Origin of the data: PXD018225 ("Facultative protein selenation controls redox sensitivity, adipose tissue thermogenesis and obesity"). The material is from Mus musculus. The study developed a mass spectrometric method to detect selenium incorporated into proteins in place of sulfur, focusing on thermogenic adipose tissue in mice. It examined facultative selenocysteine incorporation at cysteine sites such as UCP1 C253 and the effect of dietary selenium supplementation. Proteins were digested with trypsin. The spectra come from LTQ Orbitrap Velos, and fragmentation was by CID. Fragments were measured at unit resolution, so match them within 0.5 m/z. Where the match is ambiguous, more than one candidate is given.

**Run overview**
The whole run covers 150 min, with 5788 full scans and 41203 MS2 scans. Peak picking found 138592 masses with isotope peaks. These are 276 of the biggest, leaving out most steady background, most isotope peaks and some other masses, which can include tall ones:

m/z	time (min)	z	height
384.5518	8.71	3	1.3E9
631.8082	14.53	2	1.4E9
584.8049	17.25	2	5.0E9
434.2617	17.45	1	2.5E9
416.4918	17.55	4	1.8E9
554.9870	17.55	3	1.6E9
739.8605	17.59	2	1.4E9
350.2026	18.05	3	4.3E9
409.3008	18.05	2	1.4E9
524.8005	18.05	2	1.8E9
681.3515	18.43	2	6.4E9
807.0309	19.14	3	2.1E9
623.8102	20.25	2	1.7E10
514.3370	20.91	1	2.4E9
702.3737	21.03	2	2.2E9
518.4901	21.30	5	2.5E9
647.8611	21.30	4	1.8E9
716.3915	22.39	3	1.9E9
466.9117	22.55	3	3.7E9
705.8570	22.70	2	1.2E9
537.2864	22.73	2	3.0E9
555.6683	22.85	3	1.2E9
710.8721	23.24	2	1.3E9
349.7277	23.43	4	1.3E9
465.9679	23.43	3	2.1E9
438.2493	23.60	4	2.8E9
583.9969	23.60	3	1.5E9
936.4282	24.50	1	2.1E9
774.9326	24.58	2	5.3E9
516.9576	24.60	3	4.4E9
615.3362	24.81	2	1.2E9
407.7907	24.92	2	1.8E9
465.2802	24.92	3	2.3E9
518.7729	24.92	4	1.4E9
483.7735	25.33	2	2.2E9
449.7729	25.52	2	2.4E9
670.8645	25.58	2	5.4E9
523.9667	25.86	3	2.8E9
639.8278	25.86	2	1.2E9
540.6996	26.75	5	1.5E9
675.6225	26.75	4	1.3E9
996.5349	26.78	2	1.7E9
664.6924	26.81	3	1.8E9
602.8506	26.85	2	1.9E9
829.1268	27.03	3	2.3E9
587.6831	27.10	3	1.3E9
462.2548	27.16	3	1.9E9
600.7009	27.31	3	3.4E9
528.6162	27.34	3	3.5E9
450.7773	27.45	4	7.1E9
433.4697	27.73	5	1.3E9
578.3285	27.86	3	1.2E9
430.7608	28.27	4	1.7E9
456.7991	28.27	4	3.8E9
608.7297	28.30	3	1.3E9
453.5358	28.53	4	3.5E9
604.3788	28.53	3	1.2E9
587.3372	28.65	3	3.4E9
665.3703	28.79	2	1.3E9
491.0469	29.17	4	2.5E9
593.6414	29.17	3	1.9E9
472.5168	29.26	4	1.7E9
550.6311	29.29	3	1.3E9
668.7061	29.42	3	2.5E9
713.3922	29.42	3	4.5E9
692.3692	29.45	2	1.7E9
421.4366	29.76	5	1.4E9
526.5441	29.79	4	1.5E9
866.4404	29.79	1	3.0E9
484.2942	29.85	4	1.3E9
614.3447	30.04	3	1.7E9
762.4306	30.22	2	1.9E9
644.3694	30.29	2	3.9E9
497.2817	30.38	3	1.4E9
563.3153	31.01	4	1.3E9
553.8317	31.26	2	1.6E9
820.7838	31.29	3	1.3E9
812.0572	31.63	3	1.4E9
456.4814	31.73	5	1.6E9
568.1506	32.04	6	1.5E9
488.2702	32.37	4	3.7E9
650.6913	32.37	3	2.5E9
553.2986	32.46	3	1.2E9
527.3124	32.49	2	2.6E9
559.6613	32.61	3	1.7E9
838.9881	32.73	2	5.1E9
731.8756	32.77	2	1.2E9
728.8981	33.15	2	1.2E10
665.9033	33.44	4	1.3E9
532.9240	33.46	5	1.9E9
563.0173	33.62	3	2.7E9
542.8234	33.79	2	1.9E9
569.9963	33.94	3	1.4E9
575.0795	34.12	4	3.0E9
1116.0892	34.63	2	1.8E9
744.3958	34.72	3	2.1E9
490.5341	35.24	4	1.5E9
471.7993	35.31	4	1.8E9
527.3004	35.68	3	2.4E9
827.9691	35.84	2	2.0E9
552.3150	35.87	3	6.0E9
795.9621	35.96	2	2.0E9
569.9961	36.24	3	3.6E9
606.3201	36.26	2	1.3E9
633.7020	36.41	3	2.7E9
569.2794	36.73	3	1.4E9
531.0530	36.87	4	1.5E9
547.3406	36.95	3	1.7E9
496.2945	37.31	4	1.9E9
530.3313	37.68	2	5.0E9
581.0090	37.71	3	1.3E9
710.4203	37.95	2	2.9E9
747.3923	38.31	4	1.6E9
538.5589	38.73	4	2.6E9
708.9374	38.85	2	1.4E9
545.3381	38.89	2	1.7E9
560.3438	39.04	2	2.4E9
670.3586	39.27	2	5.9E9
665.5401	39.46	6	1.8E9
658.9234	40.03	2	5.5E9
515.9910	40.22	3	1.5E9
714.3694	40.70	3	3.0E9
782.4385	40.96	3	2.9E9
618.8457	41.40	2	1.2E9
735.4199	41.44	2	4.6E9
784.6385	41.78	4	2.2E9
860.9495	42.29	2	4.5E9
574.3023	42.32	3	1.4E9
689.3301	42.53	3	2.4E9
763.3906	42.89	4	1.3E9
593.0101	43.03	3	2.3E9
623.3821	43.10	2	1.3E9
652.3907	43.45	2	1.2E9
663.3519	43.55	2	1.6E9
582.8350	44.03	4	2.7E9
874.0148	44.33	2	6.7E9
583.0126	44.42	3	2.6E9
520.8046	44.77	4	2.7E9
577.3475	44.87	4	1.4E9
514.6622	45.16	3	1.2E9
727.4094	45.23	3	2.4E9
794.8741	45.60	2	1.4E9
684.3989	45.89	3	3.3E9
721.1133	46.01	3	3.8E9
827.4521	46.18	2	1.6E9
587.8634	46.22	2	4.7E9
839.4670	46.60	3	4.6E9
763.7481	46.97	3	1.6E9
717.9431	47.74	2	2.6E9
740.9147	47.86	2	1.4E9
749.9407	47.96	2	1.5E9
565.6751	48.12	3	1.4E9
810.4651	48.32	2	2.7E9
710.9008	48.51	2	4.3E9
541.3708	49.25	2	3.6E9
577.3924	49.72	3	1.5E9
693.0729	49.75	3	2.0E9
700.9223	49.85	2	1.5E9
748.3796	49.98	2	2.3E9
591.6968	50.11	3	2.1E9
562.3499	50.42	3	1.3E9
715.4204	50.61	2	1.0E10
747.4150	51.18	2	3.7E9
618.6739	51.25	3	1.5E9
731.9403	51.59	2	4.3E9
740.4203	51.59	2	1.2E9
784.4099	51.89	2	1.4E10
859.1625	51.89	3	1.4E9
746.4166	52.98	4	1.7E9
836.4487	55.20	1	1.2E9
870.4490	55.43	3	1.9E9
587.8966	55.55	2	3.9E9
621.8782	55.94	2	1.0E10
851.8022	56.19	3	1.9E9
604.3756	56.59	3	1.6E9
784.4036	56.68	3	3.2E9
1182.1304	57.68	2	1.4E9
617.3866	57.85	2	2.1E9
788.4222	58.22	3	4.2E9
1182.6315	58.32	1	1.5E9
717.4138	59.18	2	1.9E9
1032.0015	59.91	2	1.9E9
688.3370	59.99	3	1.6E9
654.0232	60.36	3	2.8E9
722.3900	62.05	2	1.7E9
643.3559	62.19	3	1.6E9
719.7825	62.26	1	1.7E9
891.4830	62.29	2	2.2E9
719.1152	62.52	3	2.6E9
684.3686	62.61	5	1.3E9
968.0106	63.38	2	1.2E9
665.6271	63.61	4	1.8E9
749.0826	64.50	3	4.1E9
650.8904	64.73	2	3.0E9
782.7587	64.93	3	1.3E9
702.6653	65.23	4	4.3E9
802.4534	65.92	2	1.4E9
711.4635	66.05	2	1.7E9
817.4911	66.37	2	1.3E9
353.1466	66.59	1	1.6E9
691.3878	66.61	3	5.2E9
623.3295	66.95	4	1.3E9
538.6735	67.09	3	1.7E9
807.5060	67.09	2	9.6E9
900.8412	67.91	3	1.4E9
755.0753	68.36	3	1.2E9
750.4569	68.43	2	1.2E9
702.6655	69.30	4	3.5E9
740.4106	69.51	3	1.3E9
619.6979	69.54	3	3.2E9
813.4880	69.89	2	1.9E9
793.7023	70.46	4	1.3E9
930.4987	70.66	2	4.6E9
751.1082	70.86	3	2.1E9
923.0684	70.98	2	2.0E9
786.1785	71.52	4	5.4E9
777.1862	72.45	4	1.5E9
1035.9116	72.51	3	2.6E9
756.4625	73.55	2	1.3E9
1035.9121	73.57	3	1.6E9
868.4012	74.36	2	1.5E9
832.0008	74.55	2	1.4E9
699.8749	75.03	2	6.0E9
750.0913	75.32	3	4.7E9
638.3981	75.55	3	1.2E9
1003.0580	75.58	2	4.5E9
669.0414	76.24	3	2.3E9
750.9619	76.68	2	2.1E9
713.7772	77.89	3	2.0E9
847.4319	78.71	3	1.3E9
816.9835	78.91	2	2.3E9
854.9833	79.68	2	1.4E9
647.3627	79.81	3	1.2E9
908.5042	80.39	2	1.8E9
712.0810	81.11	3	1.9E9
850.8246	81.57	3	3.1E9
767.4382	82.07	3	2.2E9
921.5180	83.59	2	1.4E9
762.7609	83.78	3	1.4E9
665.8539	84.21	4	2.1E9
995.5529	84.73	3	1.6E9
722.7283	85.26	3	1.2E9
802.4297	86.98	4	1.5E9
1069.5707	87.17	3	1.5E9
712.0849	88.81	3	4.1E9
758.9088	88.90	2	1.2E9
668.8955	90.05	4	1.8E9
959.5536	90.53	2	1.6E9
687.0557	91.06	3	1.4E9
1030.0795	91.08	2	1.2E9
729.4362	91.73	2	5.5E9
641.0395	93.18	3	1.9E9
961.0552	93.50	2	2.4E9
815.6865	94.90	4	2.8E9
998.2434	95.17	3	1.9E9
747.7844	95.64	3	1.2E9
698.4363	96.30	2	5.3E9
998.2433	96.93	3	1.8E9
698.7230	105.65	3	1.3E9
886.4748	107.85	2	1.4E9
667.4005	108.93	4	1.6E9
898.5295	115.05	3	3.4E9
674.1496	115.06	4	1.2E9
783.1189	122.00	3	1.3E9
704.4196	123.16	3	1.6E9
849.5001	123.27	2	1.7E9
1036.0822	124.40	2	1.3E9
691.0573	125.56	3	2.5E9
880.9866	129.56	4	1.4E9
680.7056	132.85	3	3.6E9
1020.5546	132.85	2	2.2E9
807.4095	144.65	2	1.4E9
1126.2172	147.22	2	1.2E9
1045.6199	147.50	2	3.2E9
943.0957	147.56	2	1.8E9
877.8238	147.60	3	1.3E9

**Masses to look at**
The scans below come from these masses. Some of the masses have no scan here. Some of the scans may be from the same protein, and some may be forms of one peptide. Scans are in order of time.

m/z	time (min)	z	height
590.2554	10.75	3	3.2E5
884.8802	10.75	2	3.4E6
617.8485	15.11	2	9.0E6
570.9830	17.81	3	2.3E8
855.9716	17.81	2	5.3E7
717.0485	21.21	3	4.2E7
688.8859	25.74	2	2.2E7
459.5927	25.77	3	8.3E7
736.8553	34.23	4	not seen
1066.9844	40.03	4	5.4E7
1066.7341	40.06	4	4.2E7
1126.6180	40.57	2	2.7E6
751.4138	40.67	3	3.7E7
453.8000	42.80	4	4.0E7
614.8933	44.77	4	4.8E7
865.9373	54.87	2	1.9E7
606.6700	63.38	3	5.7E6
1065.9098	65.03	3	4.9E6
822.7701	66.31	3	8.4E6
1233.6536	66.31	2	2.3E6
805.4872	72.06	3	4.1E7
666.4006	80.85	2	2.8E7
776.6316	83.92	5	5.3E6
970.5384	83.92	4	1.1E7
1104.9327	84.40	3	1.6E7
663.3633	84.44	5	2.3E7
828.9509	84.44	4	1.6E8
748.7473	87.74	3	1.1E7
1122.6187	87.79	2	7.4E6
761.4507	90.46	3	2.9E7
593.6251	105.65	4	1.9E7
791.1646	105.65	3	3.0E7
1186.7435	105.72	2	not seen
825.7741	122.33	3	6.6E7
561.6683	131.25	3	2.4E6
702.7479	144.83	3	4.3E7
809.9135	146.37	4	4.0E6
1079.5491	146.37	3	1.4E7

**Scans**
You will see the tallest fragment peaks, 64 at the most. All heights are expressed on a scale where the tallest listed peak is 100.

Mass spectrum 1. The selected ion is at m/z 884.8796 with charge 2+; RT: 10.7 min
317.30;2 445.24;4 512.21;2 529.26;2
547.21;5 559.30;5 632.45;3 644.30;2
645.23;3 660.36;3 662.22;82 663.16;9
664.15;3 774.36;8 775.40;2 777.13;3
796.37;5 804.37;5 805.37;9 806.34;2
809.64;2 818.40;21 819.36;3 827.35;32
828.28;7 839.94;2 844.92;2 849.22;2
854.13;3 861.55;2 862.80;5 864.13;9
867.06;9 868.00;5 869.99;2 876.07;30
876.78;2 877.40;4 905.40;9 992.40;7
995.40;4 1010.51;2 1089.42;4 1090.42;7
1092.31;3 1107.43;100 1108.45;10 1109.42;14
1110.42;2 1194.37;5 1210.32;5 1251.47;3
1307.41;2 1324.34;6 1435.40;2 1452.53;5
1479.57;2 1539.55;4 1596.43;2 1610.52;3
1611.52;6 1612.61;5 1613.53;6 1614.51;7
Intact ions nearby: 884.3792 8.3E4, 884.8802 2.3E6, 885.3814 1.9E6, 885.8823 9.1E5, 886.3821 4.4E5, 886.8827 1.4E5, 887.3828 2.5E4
Identified fragments:
  445.24 b2+
  559.30 b3+
  632.45 a4+
  645.23 y5-NH3+
  660.36 b4+
  662.22 y5+
  663.16 y5+ isotope
  774.36 b5+
  775.40 b5+ isotope
  777.13 y6+
  818.40 b12++
  864.13 y7+
  876.07 parent-H2O++
  877.40 a6+
  905.40 b6+
  992.40 b7+
  995.40 y8+
  1089.42 b8-H2O+
  1090.42 b8-NH3+
  1092.31 y9-NH3+
  1107.43 b8+
  1108.45 b8+ isotope
  1109.42 y9+
  1110.42 y9+ isotope
  1194.37 b9+
  1210.32 y10+
  1251.47 b10+
  1307.41 y11-NH3+
  1324.34 y11+
  1435.40 y12-NH3+
  1452.53 y12+
  1479.57 b11+
Match: (tmt)-SQNTNMSDSGC(nem)RD
Est. probability: 0.99
Alternatives: -

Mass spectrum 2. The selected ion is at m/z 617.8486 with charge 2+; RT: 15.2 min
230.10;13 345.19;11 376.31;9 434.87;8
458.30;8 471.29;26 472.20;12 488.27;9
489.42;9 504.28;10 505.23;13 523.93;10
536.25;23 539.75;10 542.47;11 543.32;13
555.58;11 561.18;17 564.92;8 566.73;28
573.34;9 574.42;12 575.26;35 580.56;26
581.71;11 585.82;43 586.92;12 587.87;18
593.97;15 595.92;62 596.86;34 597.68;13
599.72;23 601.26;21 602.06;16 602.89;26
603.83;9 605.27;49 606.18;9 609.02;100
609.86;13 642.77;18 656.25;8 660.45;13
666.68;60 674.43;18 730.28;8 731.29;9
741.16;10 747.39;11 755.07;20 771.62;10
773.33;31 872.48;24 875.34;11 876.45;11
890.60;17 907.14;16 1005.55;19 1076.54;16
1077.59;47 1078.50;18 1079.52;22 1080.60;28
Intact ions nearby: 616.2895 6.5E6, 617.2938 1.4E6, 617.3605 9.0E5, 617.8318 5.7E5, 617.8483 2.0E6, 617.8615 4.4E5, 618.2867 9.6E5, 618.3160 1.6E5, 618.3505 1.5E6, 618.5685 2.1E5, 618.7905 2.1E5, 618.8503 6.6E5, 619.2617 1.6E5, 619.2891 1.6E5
Identified fragments:
  345.19 b1+
  543.32 y5-H2O+
  561.18 y5+
  575.26 b3+
  609.02 parent-H2O++
  656.25 b4-H2O+
  660.45 y6+
  674.43 b4+
  773.33 b5+
  872.48 b6+
  890.60 y8+
Match: (tmt)-DTEVVVTSR
Est. probability: 0.98
Alternatives: -

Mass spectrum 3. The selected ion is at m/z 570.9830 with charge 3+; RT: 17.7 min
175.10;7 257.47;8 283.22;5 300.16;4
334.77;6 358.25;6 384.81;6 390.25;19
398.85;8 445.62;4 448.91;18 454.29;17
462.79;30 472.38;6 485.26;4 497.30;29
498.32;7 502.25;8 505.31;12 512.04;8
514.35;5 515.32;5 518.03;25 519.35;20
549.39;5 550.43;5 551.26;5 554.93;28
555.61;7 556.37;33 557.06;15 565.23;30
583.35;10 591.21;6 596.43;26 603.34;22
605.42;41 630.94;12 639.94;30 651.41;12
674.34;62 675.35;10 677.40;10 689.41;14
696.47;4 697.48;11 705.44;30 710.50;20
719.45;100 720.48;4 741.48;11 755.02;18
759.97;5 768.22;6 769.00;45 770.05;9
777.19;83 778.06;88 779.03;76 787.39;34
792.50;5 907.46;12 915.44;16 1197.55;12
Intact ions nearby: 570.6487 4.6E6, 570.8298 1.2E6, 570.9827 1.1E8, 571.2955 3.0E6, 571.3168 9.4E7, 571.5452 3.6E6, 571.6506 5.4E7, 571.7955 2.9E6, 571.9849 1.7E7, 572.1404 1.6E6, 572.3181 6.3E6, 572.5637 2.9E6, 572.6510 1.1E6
Identified fragments:
  175.10 y1+
  334.77 b4++
  358.25 b1+
  398.85 b5++
  462.79 b6++
  485.26 y3-NH3+
  497.30 b2-NH3+
  498.32 b2-NH3+ isotope
  502.25 y3+
  514.35 b2+
  519.35 b7++
  554.93 b8++
  565.23 parent-H2O+++
  583.35 a3+
  596.43 b9-H2O++
  603.34 y4+
  605.42 b9++
  651.41 b4-NH3+
  674.34 y5+
  675.35 y5+ isotope
  677.40 y11++
  710.50 b10-H2O++
  719.45 b10++
  759.97 b11-H2O++
  769.00 b11++
  787.39 y6+
  915.44 y7+
  1197.55 y10+
Match: (tmt)-QRPGQQIATC(nem)VR
Est. probability: 0.99
Alternatives: -

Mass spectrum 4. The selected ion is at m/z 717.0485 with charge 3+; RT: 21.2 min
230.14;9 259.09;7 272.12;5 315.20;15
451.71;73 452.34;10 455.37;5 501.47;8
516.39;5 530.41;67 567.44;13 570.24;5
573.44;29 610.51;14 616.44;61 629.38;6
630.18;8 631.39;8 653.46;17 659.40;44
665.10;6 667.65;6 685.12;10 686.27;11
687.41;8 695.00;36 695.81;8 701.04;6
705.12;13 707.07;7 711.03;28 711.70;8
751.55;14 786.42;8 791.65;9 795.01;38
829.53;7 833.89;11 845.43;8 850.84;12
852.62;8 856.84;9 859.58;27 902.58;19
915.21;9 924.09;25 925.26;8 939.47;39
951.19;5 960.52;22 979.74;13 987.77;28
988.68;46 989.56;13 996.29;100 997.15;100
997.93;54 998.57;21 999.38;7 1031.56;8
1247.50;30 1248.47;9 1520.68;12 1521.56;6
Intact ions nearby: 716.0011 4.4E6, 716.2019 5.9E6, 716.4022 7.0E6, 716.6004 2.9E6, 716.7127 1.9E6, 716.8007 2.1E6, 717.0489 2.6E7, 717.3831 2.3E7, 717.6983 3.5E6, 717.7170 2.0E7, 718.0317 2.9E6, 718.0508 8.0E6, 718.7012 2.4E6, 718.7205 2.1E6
Identified fragments:
  272.12 y2+
  315.20 y3++
  451.71 y6++
  501.47 y9+++
  516.39 y7++
  530.41 y10+++
  573.44 y11+++
  616.44 y12+++
  629.38 y3+
  630.18 b5-H2O+
  659.40 b13+++ or y13+++
  695.00 y8++
  711.03 parent-H2O+++
  751.55 y9++
  795.01 y10++
  845.43 y5+
  859.58 y11++
  902.58 y6+
  915.21 y12-H2O++
  924.09 y12++
  939.47 b12++
  988.68 y13++
  1031.56 y7+
  1247.50 b8+
  1248.47 b8+ isotope
  1520.68 b11+
  1521.56 b11+ isotope
Match: (ac)-MEEESIK(tmt)EGSEK(tmt)PR
Est. probability: 0.99
Alternatives: -

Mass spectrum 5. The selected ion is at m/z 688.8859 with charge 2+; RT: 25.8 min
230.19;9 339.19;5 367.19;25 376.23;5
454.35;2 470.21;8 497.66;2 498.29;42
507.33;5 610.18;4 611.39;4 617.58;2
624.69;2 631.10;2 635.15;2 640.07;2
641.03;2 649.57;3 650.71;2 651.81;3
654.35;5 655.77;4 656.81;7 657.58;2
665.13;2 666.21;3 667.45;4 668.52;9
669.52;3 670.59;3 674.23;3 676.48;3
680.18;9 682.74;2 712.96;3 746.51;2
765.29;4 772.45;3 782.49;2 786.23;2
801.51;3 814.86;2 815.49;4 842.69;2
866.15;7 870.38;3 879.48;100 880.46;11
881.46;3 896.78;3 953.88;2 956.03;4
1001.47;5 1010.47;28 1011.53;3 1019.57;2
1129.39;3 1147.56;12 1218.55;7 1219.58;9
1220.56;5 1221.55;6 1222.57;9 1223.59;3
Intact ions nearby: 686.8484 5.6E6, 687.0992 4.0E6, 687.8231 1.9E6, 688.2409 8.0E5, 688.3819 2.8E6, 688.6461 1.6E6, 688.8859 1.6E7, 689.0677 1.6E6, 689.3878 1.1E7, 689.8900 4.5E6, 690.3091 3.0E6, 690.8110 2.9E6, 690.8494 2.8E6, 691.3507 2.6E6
Identified fragments:
  339.19 a1+
  367.19 b1+
  376.23 y1+
  470.21 a2+
  498.29 b2+
  507.33 y2+
  654.35 y3+
  680.18 parent-H2O++
  782.49 y4+
  870.38 b5+
  879.48 y5+
  880.46 y5+ isotope
  1001.47 b6+
  1010.47 y6+
  1011.53 y6+ isotope
Match: (tmt)-HMPQFMK(tmt)
Est. probability: 0.99
Alternatives: -

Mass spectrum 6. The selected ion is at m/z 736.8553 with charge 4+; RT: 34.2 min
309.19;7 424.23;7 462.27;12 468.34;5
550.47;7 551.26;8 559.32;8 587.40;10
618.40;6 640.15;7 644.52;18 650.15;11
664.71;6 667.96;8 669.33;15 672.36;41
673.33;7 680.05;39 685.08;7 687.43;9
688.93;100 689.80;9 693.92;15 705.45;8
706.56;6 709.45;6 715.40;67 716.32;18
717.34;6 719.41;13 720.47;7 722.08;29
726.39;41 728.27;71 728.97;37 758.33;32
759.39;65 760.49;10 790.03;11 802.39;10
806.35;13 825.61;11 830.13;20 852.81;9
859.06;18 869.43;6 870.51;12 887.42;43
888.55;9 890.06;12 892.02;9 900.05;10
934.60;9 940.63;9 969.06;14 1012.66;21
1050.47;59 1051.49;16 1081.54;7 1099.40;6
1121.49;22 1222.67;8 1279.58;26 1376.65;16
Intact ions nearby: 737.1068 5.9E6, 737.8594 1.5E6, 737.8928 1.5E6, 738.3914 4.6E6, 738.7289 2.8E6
Identified fragments: -
Match: none found

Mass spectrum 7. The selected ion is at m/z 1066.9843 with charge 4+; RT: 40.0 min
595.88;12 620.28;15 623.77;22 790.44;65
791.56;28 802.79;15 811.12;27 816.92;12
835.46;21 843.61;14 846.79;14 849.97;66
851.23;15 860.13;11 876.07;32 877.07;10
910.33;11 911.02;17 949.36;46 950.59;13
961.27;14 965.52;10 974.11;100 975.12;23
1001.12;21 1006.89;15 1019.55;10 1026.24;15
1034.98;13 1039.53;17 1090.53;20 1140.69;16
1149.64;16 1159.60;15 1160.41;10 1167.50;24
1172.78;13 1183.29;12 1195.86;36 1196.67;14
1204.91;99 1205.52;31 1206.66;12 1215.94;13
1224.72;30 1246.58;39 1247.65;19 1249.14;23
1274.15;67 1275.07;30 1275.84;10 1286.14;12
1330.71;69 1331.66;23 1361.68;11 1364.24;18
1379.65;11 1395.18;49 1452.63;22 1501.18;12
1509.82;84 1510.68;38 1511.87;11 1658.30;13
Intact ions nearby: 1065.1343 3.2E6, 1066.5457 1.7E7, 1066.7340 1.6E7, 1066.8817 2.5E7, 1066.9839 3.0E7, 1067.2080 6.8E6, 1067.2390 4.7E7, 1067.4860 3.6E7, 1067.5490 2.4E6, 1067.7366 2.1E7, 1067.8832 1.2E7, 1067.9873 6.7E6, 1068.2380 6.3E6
Identified fragments:
  620.28 y5+
  623.77 y11++
  835.46 y7+
  876.07 b13++
  949.36 y8+
  974.11 b15++
  1090.53 b8-NH3+
  1149.64 y10+
  1159.60 y21++
  1167.50 b19++
  1224.72 b20++
  1246.58 y11+
  1247.65 y11+ isotope
  1274.15 b21++ or y34+++
  1330.71 b22++
  1361.68 y12+
  1395.18 b23++
  1452.63 b24++
  1509.82 b25++
  1658.30 b28++
Match: (tmt)-SQNTNMSDSGC(nem)RDPVGDSQNVLENDPSINSQTQDTR with an M+1 precursor
Est. probability: 0.90
Alternatives: -

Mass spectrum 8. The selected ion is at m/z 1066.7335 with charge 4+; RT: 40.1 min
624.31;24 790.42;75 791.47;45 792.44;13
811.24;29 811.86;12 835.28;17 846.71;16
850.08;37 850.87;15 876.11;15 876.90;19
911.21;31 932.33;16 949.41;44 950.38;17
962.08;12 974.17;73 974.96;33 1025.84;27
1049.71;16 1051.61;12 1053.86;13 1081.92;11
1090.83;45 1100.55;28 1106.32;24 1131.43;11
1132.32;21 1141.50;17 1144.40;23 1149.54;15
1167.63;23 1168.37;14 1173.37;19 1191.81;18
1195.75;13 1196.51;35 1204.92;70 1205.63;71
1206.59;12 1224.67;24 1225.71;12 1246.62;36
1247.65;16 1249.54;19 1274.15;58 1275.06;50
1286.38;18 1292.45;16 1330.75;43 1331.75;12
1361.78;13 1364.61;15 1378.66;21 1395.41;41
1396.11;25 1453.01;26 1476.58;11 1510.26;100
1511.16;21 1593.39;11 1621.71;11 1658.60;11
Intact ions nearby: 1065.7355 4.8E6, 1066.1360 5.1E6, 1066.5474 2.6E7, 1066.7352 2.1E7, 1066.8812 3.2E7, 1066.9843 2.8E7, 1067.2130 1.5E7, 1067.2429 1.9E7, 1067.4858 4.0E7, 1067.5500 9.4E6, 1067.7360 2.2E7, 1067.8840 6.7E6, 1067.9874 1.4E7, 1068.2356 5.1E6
Identified fragments:
  835.28 y7+
  876.11 b13++
  932.33 y8-NH3+
  949.41 y8+
  950.38 y8+ isotope
  974.17 b15++
  1131.43 y20++ or y10-H2O+
  1149.54 y10+
  1167.63 b19++
  1224.67 b20++
  1246.62 y11+
  1247.65 y11+ isotope
  1274.15 b21++ or y34+++
  1330.75 b22++
  1361.78 y12+
  1395.41 b23++
  1658.60 b28++
Match: (tmt)-SQNTNMSDSGC(nem)RDPVGDSQNVLENDPSINSQTQDTR
Est. probability: 0.90
Alternatives: -

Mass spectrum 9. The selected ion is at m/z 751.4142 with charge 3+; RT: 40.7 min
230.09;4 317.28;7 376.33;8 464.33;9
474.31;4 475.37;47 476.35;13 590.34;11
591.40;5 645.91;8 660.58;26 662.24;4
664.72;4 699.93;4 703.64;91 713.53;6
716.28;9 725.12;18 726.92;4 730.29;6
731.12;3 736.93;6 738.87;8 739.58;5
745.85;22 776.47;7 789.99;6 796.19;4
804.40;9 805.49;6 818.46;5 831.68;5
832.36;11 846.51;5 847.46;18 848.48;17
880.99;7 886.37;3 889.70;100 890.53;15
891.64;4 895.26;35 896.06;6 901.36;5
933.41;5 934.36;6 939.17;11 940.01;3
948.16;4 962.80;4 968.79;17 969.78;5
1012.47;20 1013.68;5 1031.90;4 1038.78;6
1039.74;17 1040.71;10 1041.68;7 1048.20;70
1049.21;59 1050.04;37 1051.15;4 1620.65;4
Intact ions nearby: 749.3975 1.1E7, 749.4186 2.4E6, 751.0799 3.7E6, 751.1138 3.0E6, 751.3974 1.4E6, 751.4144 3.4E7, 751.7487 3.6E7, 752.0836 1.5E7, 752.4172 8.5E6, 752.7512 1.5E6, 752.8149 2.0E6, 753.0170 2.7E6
Identified fragments:
  317.28 b1+
  376.33 y1+
  464.33 b2+
  475.37 y2+
  476.35 y2+ isotope
  590.34 y3+
  591.40 y3+ isotope
  660.58 y7++
  703.64 b8++
  725.12 y8++
  738.87 b9++
  776.47 y4+
  804.40 b5+
  832.36 b10++
  846.51 y10++
  847.46 y5+
  889.70 b11++
  895.26 y11++
  933.41 b6+
  939.17 b12++
  968.79 y12++
Match: (tmt)-SFPNEEK(tmt)DAWDVK(tmt)
Est. probability: 0.99
Alternatives: -

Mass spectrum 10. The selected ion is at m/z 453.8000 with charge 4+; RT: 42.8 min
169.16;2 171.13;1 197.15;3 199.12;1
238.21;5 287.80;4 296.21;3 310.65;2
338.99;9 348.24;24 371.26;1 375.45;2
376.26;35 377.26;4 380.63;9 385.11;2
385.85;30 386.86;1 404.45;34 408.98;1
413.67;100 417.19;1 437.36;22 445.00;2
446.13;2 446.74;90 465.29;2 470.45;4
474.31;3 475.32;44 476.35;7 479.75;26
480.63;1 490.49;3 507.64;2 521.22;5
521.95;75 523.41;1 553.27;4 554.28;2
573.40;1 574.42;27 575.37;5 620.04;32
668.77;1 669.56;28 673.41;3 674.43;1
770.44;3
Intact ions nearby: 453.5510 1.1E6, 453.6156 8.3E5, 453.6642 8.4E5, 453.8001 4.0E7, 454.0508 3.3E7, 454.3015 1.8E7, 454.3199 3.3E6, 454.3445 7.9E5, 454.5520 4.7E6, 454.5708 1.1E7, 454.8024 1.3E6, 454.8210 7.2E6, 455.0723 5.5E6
Identified fragments: -
Match: unidentified

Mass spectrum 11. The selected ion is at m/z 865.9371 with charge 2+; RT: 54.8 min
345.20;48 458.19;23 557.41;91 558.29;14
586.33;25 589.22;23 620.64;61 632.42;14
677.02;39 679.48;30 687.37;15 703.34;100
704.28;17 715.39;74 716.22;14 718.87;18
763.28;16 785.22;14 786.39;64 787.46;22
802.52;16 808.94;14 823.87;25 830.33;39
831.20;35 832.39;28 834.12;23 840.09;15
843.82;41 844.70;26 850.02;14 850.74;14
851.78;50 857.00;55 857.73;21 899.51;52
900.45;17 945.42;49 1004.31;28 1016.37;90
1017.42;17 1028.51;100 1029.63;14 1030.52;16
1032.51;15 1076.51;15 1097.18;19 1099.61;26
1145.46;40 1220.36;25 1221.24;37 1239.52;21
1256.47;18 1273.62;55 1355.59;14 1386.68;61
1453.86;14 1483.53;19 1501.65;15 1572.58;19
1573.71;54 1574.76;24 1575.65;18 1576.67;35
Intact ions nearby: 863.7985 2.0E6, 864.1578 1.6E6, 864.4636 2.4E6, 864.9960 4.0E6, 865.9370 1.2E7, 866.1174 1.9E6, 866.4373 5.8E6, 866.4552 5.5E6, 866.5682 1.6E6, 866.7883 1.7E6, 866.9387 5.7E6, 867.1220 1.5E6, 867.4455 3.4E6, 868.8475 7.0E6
Identified fragments:
  345.20 b1+
  458.19 b2+
  586.33 b3+
  632.42 y4+
  687.37 a4+
  703.34 y5+
  704.28 y5+ isotope
  715.39 b4+
  716.22 b4+ isotope
  786.39 b5+
  787.46 b5+ isotope
  832.39 y6+
  857.00 parent-H2O++
  899.51 b6+
  900.45 b6+ isotope
  945.42 y7+
  1016.37 y8+
  1017.42 y8+ isotope
  1028.51 b7+
  1029.63 b7+ isotope
  1099.61 b8+
  1145.46 y9+
  1273.62 y10+
  1386.68 y11+
Match: (tmt)-DIQEALEAC(nem)QTR
Est. probability: 0.99
Alternatives: -

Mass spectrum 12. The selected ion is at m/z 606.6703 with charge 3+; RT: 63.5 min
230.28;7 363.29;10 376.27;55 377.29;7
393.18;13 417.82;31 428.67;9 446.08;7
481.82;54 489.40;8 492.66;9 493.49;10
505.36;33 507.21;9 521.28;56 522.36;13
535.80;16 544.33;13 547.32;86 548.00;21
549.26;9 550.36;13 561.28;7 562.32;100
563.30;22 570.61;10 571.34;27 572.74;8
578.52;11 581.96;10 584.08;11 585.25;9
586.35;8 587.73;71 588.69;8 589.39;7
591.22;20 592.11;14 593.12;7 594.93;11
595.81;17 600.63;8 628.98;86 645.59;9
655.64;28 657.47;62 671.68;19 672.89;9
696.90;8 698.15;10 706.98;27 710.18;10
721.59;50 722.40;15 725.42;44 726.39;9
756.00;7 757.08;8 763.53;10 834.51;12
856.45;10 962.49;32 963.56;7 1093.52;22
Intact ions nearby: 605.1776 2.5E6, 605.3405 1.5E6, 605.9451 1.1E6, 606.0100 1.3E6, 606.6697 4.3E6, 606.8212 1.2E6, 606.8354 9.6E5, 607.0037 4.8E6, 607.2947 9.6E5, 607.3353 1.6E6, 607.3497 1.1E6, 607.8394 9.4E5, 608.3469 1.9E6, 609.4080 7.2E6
Identified fragments:
  363.29 y4++
  376.27 y1+
  377.29 y1+ isotope
  393.18 b1+
  417.82 b5++
  428.67 y5++
  481.82 b6++
  489.40 b2-H2O+
  492.66 y6++
  505.36 y2+
  507.21 b2+
  544.33 y3-H2O+
  547.32 b7++
  549.26 y7++
  562.32 y3+
  563.30 y3+ isotope
  591.22 b3-NH3+
  628.98 b8++
  657.47 b9++
  721.59 b4+ or b10++
  725.42 y4+
  726.39 y4+ isotope
  834.51 b5+
  856.45 y5+
  962.49 b6+
  963.56 b6+ isotope
  1093.52 b7+
Match: (tmt)-YNTILQMYGEK(tmt)
Est. probability: 0.99
Alternatives: -

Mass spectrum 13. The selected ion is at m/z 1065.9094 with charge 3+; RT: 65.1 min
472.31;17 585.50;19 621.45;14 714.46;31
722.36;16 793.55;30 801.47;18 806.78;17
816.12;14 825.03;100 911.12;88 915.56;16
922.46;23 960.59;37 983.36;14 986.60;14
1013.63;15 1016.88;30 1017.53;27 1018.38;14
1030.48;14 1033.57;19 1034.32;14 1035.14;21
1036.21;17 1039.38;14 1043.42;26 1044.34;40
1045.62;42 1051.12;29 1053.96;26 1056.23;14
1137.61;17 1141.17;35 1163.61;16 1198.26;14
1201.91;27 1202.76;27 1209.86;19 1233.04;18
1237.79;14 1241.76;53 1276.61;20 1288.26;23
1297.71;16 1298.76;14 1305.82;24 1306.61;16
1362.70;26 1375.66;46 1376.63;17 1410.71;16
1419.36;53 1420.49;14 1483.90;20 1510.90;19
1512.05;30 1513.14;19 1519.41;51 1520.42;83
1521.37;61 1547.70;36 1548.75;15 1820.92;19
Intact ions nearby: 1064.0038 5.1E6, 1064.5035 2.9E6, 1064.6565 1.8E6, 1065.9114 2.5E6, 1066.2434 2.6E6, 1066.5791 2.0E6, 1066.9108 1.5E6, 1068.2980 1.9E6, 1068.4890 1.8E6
Identified fragments:
  472.31 b2+
  585.50 b3+
  621.45 y4+
  714.46 b4+
  722.36 y5+
  793.55 y6+
  801.47 b5+
  816.12 y12-H2O++
  825.03 y12++
  911.12 y14++
  915.56 b6+
  922.46 y7+
  960.59 y15++
  1016.88 y16++
  1137.61 b17++
  1141.17 y18++
  1163.61 b8+
  1198.26 y19++
  1201.91 b18++
  1237.79 b19++
  1241.76 y20++
  1276.61 b9+
  1288.26 b20++
  1362.70 y22++
  1375.66 b10+
  1376.63 b10+ isotope
  1419.36 y23++
  1547.70 b12+
  1548.75 b12+ isotope
  1820.92 y14+
Match: (tmt)-ELLESNFTLVGDD(-h2o)GTNK(tmt)EATSTGK(tmt)
Est. probability: 0.50
Alternatives: (tmt)-ELLESNFTLVGDDGT(-h2o)NK(tmt)EATSTGK(tmt), 0.35; something else, 0.15
The fragments leave the site open.

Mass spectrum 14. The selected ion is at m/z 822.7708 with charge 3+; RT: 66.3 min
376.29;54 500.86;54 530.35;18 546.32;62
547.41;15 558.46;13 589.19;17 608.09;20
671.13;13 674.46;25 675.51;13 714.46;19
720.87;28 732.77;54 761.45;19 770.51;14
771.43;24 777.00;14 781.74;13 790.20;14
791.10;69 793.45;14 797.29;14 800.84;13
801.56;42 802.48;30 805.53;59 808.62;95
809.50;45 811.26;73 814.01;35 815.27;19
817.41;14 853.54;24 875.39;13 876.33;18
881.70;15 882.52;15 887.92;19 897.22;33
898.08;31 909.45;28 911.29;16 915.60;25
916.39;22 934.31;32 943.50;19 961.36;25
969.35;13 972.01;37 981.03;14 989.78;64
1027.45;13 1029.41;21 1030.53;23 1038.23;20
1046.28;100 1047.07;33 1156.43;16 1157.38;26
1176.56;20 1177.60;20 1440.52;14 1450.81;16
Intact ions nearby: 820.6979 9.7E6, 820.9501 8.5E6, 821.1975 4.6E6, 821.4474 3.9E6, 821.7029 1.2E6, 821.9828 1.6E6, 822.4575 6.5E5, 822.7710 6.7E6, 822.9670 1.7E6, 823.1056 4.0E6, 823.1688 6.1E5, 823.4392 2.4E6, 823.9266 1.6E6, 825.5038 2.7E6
Identified fragments:
  376.29 y1+
  546.32 y3+
  547.41 y3+ isotope
  589.19 y9++ or b8++
  674.46 y4+
  675.51 y4+ isotope
  714.46 b4+
  761.45 y5+
  815.27 b5+
  853.54 b13++
  875.39 y6+
  887.92 b14-H2O++
  897.22 b14++
  961.36 b15++
  989.78 b16++
  1029.41 b7+
  1046.28 b17++
  1176.56 y9+ or b8+
Match: (tmt)-EQNLTTLFNDGENSQGLK(tmt)
Est. probability: 0.99
Alternatives: -

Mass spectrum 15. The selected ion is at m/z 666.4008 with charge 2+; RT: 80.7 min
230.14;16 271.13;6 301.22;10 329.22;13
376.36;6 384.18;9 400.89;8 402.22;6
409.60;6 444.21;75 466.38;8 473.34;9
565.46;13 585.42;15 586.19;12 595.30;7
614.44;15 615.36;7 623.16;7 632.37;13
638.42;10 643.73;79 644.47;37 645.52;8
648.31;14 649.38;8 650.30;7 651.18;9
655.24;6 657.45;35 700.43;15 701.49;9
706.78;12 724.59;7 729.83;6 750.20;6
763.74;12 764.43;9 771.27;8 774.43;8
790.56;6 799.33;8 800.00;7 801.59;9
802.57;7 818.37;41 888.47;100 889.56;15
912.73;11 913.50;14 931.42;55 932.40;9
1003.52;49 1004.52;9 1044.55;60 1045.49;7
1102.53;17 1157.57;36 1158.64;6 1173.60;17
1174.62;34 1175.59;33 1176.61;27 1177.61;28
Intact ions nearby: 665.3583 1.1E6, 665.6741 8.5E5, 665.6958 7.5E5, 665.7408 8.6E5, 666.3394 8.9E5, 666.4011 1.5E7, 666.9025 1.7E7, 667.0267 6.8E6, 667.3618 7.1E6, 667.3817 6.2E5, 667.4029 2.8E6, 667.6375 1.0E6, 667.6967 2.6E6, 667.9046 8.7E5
Identified fragments:
  271.13 y2-NH3+
  301.22 a1+
  329.22 b1+
  384.18 y3-NH3+
  444.21 b2+
  632.37 b4+
  657.45 parent-H2O++
  700.43 y5+
  701.49 y5+ isotope
  801.59 y6+
  818.37 b5+
  888.47 y7+
  889.56 y7+ isotope
  913.50 b6-H2O+
  931.42 b6+
  932.40 b6+ isotope
  1003.52 y8+
  1004.52 y8+ isotope
  1044.55 b7+
  1045.49 b7+ isotope
  1157.57 b8+
  1158.64 b8+ isotope
Match: (tmt)-VDSTWLLLR
Est. probability: 0.99
Alternatives: -

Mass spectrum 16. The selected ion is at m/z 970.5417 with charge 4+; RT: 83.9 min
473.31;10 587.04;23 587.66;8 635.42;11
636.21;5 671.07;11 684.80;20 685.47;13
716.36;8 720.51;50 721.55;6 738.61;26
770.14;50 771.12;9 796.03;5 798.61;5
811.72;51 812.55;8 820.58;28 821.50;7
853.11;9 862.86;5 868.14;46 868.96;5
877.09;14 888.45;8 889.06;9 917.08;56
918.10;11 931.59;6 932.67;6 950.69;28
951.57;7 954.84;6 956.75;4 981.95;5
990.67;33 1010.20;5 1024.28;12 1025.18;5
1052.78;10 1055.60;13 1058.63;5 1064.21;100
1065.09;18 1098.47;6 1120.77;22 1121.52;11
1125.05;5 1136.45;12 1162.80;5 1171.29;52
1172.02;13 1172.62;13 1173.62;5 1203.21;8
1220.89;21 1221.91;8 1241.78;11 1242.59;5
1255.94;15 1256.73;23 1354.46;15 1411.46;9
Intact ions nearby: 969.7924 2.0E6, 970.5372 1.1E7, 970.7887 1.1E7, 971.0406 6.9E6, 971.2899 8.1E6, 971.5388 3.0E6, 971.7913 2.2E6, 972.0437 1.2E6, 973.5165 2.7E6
Identified fragments:
  473.31 y2+
  587.04 y3+ or b1+
  635.42 b8++
  684.80 b9++
  716.36 y4+
  720.51 b10++
  820.58 b12++
  877.09 b13++
  888.45 y12++
  917.08 y13++
  950.69 b14++
  990.67 y14++
  1024.28 b15++
  1052.78 b16++
  1064.21 y15++
  1120.77 y16++
  1171.29 y17++
  1220.89 y18++
  1255.94 y19++
  1354.46 y21++
  1411.46 y22++ or a10+
Match: (tmt)-K(tmt)GPGMENPVAVTIFFGANDSSLK(tmt)DENPK(tmt)
Est. probability: 0.99
Alternatives: -

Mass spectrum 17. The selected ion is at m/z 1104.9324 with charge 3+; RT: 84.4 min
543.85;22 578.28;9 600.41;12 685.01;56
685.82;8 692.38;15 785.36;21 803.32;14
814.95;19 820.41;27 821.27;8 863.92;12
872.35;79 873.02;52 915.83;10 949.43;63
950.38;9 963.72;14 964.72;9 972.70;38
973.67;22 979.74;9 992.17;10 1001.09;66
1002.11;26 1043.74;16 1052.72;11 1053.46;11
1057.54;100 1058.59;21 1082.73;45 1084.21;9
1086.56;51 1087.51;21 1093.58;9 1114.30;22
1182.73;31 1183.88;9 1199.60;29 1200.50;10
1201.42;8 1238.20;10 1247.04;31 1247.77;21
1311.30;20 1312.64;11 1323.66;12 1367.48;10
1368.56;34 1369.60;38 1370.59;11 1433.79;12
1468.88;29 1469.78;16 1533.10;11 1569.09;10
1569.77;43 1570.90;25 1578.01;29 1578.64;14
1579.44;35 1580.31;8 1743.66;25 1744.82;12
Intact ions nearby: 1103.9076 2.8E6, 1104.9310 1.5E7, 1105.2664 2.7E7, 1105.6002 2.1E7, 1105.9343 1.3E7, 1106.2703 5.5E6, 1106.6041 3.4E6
Identified fragments:
  543.85 y7++
  578.28 y3+
  600.41 y8++ or y14+++
  685.01 b7++
  692.38 y4+
  785.36 y12++
  803.32 y5-NH3+
  814.95 b9++
  820.41 y5+
  821.27 y5+ isotope
  872.35 b10++
  915.83 b11++
  949.43 y6+
  950.38 y6+ isotope
  972.70 b12++
  979.74 y21+++ or b21+++
  992.17 b13-H2O++
  1001.09 b13++
  1057.54 b14++
  1086.56 y7+
  1087.51 y7+ isotope
  1114.30 b15++
  1182.73 b16++
  1199.60 y8+
  1200.50 y8+ isotope
  1238.20 b17-H2O++
  1247.04 b17++
  1311.30 b18++
  1312.64 y9+
  1323.66 y19++
  1368.56 b7+ or b19++
  1369.60 y10+
  1370.59 y10+ isotope
  1433.79 b20++
  1468.88 y21++
  1569.77 y12+
  1570.90 y12+ isotope
  1743.66 b10+
  1744.82 b10+ isotope
Match: (tmt)-FYQNNK(tmt)DFIDSLGLLHEQNMAK(tmt)
Est. probability: 0.99
Alternatives: -

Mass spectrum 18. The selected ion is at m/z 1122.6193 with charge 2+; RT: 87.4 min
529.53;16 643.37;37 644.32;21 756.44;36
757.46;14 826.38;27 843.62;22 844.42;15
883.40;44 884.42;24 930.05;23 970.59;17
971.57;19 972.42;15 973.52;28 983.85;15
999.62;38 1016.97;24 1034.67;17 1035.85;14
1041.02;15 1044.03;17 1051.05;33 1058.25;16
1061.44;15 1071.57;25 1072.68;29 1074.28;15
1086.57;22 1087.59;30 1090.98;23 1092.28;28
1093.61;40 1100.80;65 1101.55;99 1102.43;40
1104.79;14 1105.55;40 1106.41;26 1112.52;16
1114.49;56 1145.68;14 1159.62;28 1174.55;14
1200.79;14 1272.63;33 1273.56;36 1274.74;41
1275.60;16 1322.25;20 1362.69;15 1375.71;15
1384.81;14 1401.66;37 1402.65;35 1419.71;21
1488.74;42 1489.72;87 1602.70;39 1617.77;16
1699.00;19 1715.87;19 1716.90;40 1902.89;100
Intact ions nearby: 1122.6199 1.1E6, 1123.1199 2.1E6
Identified fragments:
  643.37 b3+
  756.44 b4+
  757.46 b4+ isotope
  826.38 b5-NH3+ or y7+
  843.62 b5+
  883.40 y8+
  884.42 y8+ isotope
  970.59 y9+
  1071.57 y10+
  1086.57 b7+
  1145.68 a8+
  1272.63 y12+
  1274.74 b9+
  1275.60 b9+ isotope
  1401.66 y13+
  1402.65 y13+ isotope
  1488.74 y14+
  1715.87 y16+
Match: (tmt)-IWNLSENSTSGPTQLVLR
Est. probability: 0.99
Alternatives: -

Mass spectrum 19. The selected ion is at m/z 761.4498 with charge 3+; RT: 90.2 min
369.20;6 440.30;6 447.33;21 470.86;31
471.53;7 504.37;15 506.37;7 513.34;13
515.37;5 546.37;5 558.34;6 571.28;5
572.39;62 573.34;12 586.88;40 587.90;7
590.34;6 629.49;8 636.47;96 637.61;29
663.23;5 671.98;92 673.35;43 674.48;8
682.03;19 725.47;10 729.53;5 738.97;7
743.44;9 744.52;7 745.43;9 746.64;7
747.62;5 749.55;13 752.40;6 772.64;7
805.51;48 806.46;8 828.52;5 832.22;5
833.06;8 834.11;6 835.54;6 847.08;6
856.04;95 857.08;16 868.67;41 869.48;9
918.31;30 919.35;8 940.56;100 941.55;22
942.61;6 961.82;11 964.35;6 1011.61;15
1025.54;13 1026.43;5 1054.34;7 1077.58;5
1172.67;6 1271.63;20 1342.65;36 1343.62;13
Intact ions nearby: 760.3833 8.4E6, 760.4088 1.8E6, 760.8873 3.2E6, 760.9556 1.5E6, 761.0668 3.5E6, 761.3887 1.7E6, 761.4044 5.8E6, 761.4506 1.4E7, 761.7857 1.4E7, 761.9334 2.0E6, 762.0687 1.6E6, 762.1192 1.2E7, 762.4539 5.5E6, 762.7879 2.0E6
Identified fragments:
  470.86 y7++
  506.37 y8++
  513.34 b8++
  515.37 b3+
  572.39 y3+
  573.34 y3+ isotope
  586.88 b9++
  629.49 y10++
  636.47 b10++
  671.98 b11++
  673.35 y4+
  674.48 y4+ isotope
  725.47 b5+
  805.51 b14++
  847.08 b15-H2O++
  856.04 b15++
  940.56 y7+
  1011.61 y8+
  1025.54 b8+
  1026.43 b8+ isotope
  1172.67 b9+
  1271.63 b10+
  1342.65 b11+
  1343.62 b11+ isotope
Match: (tmt)-NGNPLNSVFVAPAVTPVK(tmt)
Est. probability: 0.99
Alternatives: -

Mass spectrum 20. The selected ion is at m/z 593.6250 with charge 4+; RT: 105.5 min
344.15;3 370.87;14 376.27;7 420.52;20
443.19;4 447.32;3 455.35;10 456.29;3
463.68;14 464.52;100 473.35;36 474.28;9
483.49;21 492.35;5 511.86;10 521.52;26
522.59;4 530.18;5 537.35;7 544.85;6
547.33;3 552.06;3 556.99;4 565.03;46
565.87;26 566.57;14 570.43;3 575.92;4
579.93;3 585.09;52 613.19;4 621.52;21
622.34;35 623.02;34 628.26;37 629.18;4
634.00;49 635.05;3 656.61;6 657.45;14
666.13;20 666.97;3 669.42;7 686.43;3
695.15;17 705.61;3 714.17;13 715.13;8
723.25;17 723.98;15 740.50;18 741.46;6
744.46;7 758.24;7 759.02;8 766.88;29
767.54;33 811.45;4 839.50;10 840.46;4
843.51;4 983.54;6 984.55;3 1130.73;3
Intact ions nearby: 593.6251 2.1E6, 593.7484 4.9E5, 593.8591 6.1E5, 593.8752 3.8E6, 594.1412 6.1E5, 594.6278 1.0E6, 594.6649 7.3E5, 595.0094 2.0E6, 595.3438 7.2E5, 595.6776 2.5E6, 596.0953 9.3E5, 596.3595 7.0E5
Identified fragments:
  370.87 b5++
  376.27 y1+
  420.52 b6++
  455.35 y2-H2O+
  463.68 y8+++ or b7++
  464.52 y4++
  473.35 y2+
  474.28 y2+ isotope
  483.49 b8-H2O++
  492.35 b8++
  511.86 y10+++
  521.52 y5++
  537.35 b3-H2O+
  565.03 y6++
  621.52 y7++
  622.34 b10++
  666.13 b11++
  669.42 b4+
  695.15 y8++
  723.25 b12++ or y9++
  740.50 b5+
  741.46 b5+ isotope
  766.88 y10++
  839.50 b6+
  840.46 b6+ isotope
  983.54 b8+
  984.55 b8+ isotope
  1130.73 b9+
Match: (tmt)-VILNAVSGFLSNPK(tmt)PK(tmt)
Est. probability: 0.99
Alternatives: -

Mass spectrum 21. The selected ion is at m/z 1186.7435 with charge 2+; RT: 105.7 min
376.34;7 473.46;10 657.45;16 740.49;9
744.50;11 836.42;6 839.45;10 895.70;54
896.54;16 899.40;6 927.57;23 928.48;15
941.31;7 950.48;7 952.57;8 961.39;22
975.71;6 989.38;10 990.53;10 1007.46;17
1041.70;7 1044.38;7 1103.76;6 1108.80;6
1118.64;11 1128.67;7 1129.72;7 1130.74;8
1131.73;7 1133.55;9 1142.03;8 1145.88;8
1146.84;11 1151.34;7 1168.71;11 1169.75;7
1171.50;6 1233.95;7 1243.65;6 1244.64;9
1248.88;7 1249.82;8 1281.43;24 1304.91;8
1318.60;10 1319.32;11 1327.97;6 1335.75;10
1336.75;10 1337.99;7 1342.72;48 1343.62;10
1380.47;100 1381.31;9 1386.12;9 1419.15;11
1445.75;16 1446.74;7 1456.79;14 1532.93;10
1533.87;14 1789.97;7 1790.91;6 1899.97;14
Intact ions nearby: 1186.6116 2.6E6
Identified fragments:
  376.34 y1+
  473.46 y2+
  740.49 b5+
  839.45 b6+
  927.57 y4+
  928.48 y4+ isotope
  1041.70 y5+
  1128.67 y6+
  1130.74 b9+
  1131.73 b9+ isotope
  1243.65 b10+
  1445.75 y9+
  1446.74 y9+ isotope
  1532.93 y10+
Match: (tmt)-VILNAVSGFLSNPK(tmt)PK(tmt) with an M+1 precursor
Est. probability: 0.80
Alternatives: (tmt)-VILNAVSGFLSN(deam)PK(tmt)PK(tmt), 0.10
Either deamidation, or the instrument picked a heavier isotope.

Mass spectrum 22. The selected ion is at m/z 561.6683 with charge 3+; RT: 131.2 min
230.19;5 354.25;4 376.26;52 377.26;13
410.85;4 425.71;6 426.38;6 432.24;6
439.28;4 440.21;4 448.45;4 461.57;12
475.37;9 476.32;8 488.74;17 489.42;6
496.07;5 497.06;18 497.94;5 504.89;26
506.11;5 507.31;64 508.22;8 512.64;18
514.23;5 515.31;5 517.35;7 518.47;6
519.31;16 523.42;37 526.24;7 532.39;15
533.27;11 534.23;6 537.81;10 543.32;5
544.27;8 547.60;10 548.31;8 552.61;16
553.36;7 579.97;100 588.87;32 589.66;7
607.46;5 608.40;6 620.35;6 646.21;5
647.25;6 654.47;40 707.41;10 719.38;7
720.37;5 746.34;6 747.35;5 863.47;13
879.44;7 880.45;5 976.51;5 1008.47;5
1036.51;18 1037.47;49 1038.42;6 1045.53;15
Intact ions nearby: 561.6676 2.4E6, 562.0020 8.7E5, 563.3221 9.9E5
Identified fragments:
  376.26 y1+
  377.26 y1+ isotope
  410.85 y5++
  432.24 b5++
  488.74 b6++
  507.31 y2+
  508.22 y2+ isotope
  579.97 b8-H2O++
  588.87 b8++
  620.35 y3+
  654.47 b9++
  707.41 y4+
  863.47 b5+
  976.51 b6+
  1045.53 b7-H2O+ or y7-NH3+
Match: (tmt)-LYDEIISLMK(tmt)
Est. probability: 0.99
Alternatives: -

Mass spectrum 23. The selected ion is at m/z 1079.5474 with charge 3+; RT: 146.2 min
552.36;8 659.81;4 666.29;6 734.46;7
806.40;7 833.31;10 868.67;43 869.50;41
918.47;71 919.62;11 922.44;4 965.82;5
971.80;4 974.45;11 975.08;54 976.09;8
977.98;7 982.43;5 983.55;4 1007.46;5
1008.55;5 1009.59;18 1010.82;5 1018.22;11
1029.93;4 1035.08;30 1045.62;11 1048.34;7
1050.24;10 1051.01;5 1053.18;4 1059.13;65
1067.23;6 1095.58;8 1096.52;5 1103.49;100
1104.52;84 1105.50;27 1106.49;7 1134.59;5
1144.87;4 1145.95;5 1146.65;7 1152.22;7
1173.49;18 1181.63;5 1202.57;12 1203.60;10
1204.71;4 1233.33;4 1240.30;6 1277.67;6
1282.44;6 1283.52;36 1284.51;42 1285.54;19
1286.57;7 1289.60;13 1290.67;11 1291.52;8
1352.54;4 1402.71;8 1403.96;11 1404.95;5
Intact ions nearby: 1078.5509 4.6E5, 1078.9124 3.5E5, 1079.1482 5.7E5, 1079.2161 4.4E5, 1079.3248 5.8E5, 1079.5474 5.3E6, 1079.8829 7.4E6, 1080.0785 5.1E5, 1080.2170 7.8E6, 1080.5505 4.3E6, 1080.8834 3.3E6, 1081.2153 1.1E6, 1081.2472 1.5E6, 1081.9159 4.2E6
Identified fragments:
  806.40 y6+
  833.31 b13++
  868.67 b14++
  974.45 b16++
  982.43 b6+
  1018.22 b17++
  1095.58 b7+
  1096.52 b7+ isotope
  1103.49 y9+
  1104.52 y9+ isotope
  1134.59 b8-H2O+
  1202.57 y10+
  1203.60 y10+ isotope
  1283.52 b9+
  1289.60 y11+
  1290.67 y11+ isotope
  1402.71 y12+
  1403.96 b24++
Match: (tmt)-EMAEEYLGMPVANAVISVPAEFDLQQR
Est. probability: 0.90
Alternatives: -

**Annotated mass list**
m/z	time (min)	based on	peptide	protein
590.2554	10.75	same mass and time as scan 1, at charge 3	(tmt)-SQNTNMSDSGC(nem)RD	Tor1aip2
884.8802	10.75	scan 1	(tmt)-SQNTNMSDSGC(nem)RD	Tor1aip2
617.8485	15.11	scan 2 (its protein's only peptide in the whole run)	(tmt)-DTEVVVTSR	Twnk (rests on one peptide)
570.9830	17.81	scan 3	(tmt)-QRPGQQIATC(nem)VR	Csde1
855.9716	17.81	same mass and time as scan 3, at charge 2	(tmt)-QRPGQQIATC(nem)VR	Csde1
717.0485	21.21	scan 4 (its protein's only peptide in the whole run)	(ac)-MEEESIK(tmt)EGSEK(tmt)PR	Plekho2 (rests on one peptide)
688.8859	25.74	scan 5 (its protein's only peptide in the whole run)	(tmt)-HMPQFMK(tmt)	Rexo2 (rests on one peptide)
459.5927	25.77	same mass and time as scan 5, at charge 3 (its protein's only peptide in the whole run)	(tmt)-HMPQFMK(tmt)	Rexo2 (rests on one peptide)
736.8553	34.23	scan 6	unknown	-
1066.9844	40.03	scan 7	(tmt)-SQNTNMSDSGC(nem)RDPVGDSQNVLENDPSINSQTQDTR with an M+1 precursor	Tor1aip2
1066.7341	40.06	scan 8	(tmt)-SQNTNMSDSGC(nem)RDPVGDSQNVLENDPSINSQTQDTR	Tor1aip2
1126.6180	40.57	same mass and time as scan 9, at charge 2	(tmt)-SFPNEEK(tmt)DAWDVK(tmt)	Adam17
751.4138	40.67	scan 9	(tmt)-SFPNEEK(tmt)DAWDVK(tmt)	Adam17
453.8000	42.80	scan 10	unknown	-
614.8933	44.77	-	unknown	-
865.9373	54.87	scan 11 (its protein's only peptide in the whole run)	(tmt)-DIQEALEAC(nem)QTR	Tmcc1 (rests on one peptide)
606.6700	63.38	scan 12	(tmt)-YNTILQMYGEK(tmt)	Tmf1
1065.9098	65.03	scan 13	(tmt)-ELLESNFTLVGDD(-h2o)GTNK(tmt)EATSTGK(tmt) (site uncertain)	Ccdc47
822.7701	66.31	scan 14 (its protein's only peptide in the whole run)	(tmt)-EQNLTTLFNDGENSQGLK(tmt)	Edrf1 (rests on one peptide)
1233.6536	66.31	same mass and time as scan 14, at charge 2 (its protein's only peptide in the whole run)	(tmt)-EQNLTTLFNDGENSQGLK(tmt)	Edrf1 (rests on one peptide)
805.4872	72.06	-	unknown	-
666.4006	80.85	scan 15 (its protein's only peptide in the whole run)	(tmt)-VDSTWLLLR	Slc25a39 (rests on one peptide)
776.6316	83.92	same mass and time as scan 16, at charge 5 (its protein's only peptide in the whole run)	(tmt)-K(tmt)GPGMENPVAVTIFFGANDSSLK(tmt)DENPK(tmt)	Iah1 (rests on one peptide)
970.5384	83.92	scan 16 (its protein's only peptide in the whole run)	(tmt)-K(tmt)GPGMENPVAVTIFFGANDSSLK(tmt)DENPK(tmt)	Iah1 (rests on one peptide)
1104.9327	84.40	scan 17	(tmt)-FYQNNK(tmt)DFIDSLGLLHEQNMAK(tmt)	Eif3m
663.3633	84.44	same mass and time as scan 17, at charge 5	(tmt)-FYQNNK(tmt)DFIDSLGLLHEQNMAK(tmt)	Eif3m
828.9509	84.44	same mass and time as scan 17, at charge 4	(tmt)-FYQNNK(tmt)DFIDSLGLLHEQNMAK(tmt)	Eif3m
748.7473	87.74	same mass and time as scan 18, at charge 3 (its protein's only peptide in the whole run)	(tmt)-IWNLSENSTSGPTQLVLR	Tbl1xr1 (rests on one peptide)
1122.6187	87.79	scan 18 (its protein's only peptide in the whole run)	(tmt)-IWNLSENSTSGPTQLVLR	Tbl1xr1 (rests on one peptide)
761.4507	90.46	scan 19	(tmt)-NGNPLNSVFVAPAVTPVK(tmt)	Smpdl3a
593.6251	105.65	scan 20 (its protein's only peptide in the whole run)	(tmt)-VILNAVSGFLSNPK(tmt)PK(tmt)	Tor1a (rests on one peptide)
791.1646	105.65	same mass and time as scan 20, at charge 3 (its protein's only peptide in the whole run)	(tmt)-VILNAVSGFLSNPK(tmt)PK(tmt)	Tor1a (rests on one peptide)
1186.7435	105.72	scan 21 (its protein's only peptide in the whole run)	(tmt)-VILNAVSGFLSNPK(tmt)PK(tmt) with an M+1 precursor (uncertain)	Tor1a (rests on one peptide)
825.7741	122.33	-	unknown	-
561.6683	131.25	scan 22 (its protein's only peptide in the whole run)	(tmt)-LYDEIISLMK(tmt)	Lipa (rests on one peptide)
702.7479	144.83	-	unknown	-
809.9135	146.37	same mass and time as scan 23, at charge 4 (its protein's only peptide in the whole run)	(tmt)-EMAEEYLGMPVANAVISVPAEFDLQQR	Hspa13 (rests on one peptide)
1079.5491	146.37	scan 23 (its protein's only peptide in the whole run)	(tmt)-EMAEEYLGMPVANAVISVPAEFDLQQR	Hspa13 (rests on one peptide)

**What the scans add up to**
- Scans 1, 7 and 8: 2 peptides of Torsin-1A-interacting protein 2 (Tor1aip2, Q8BYU6). These scans cover residues 7-42 of its 502 residues.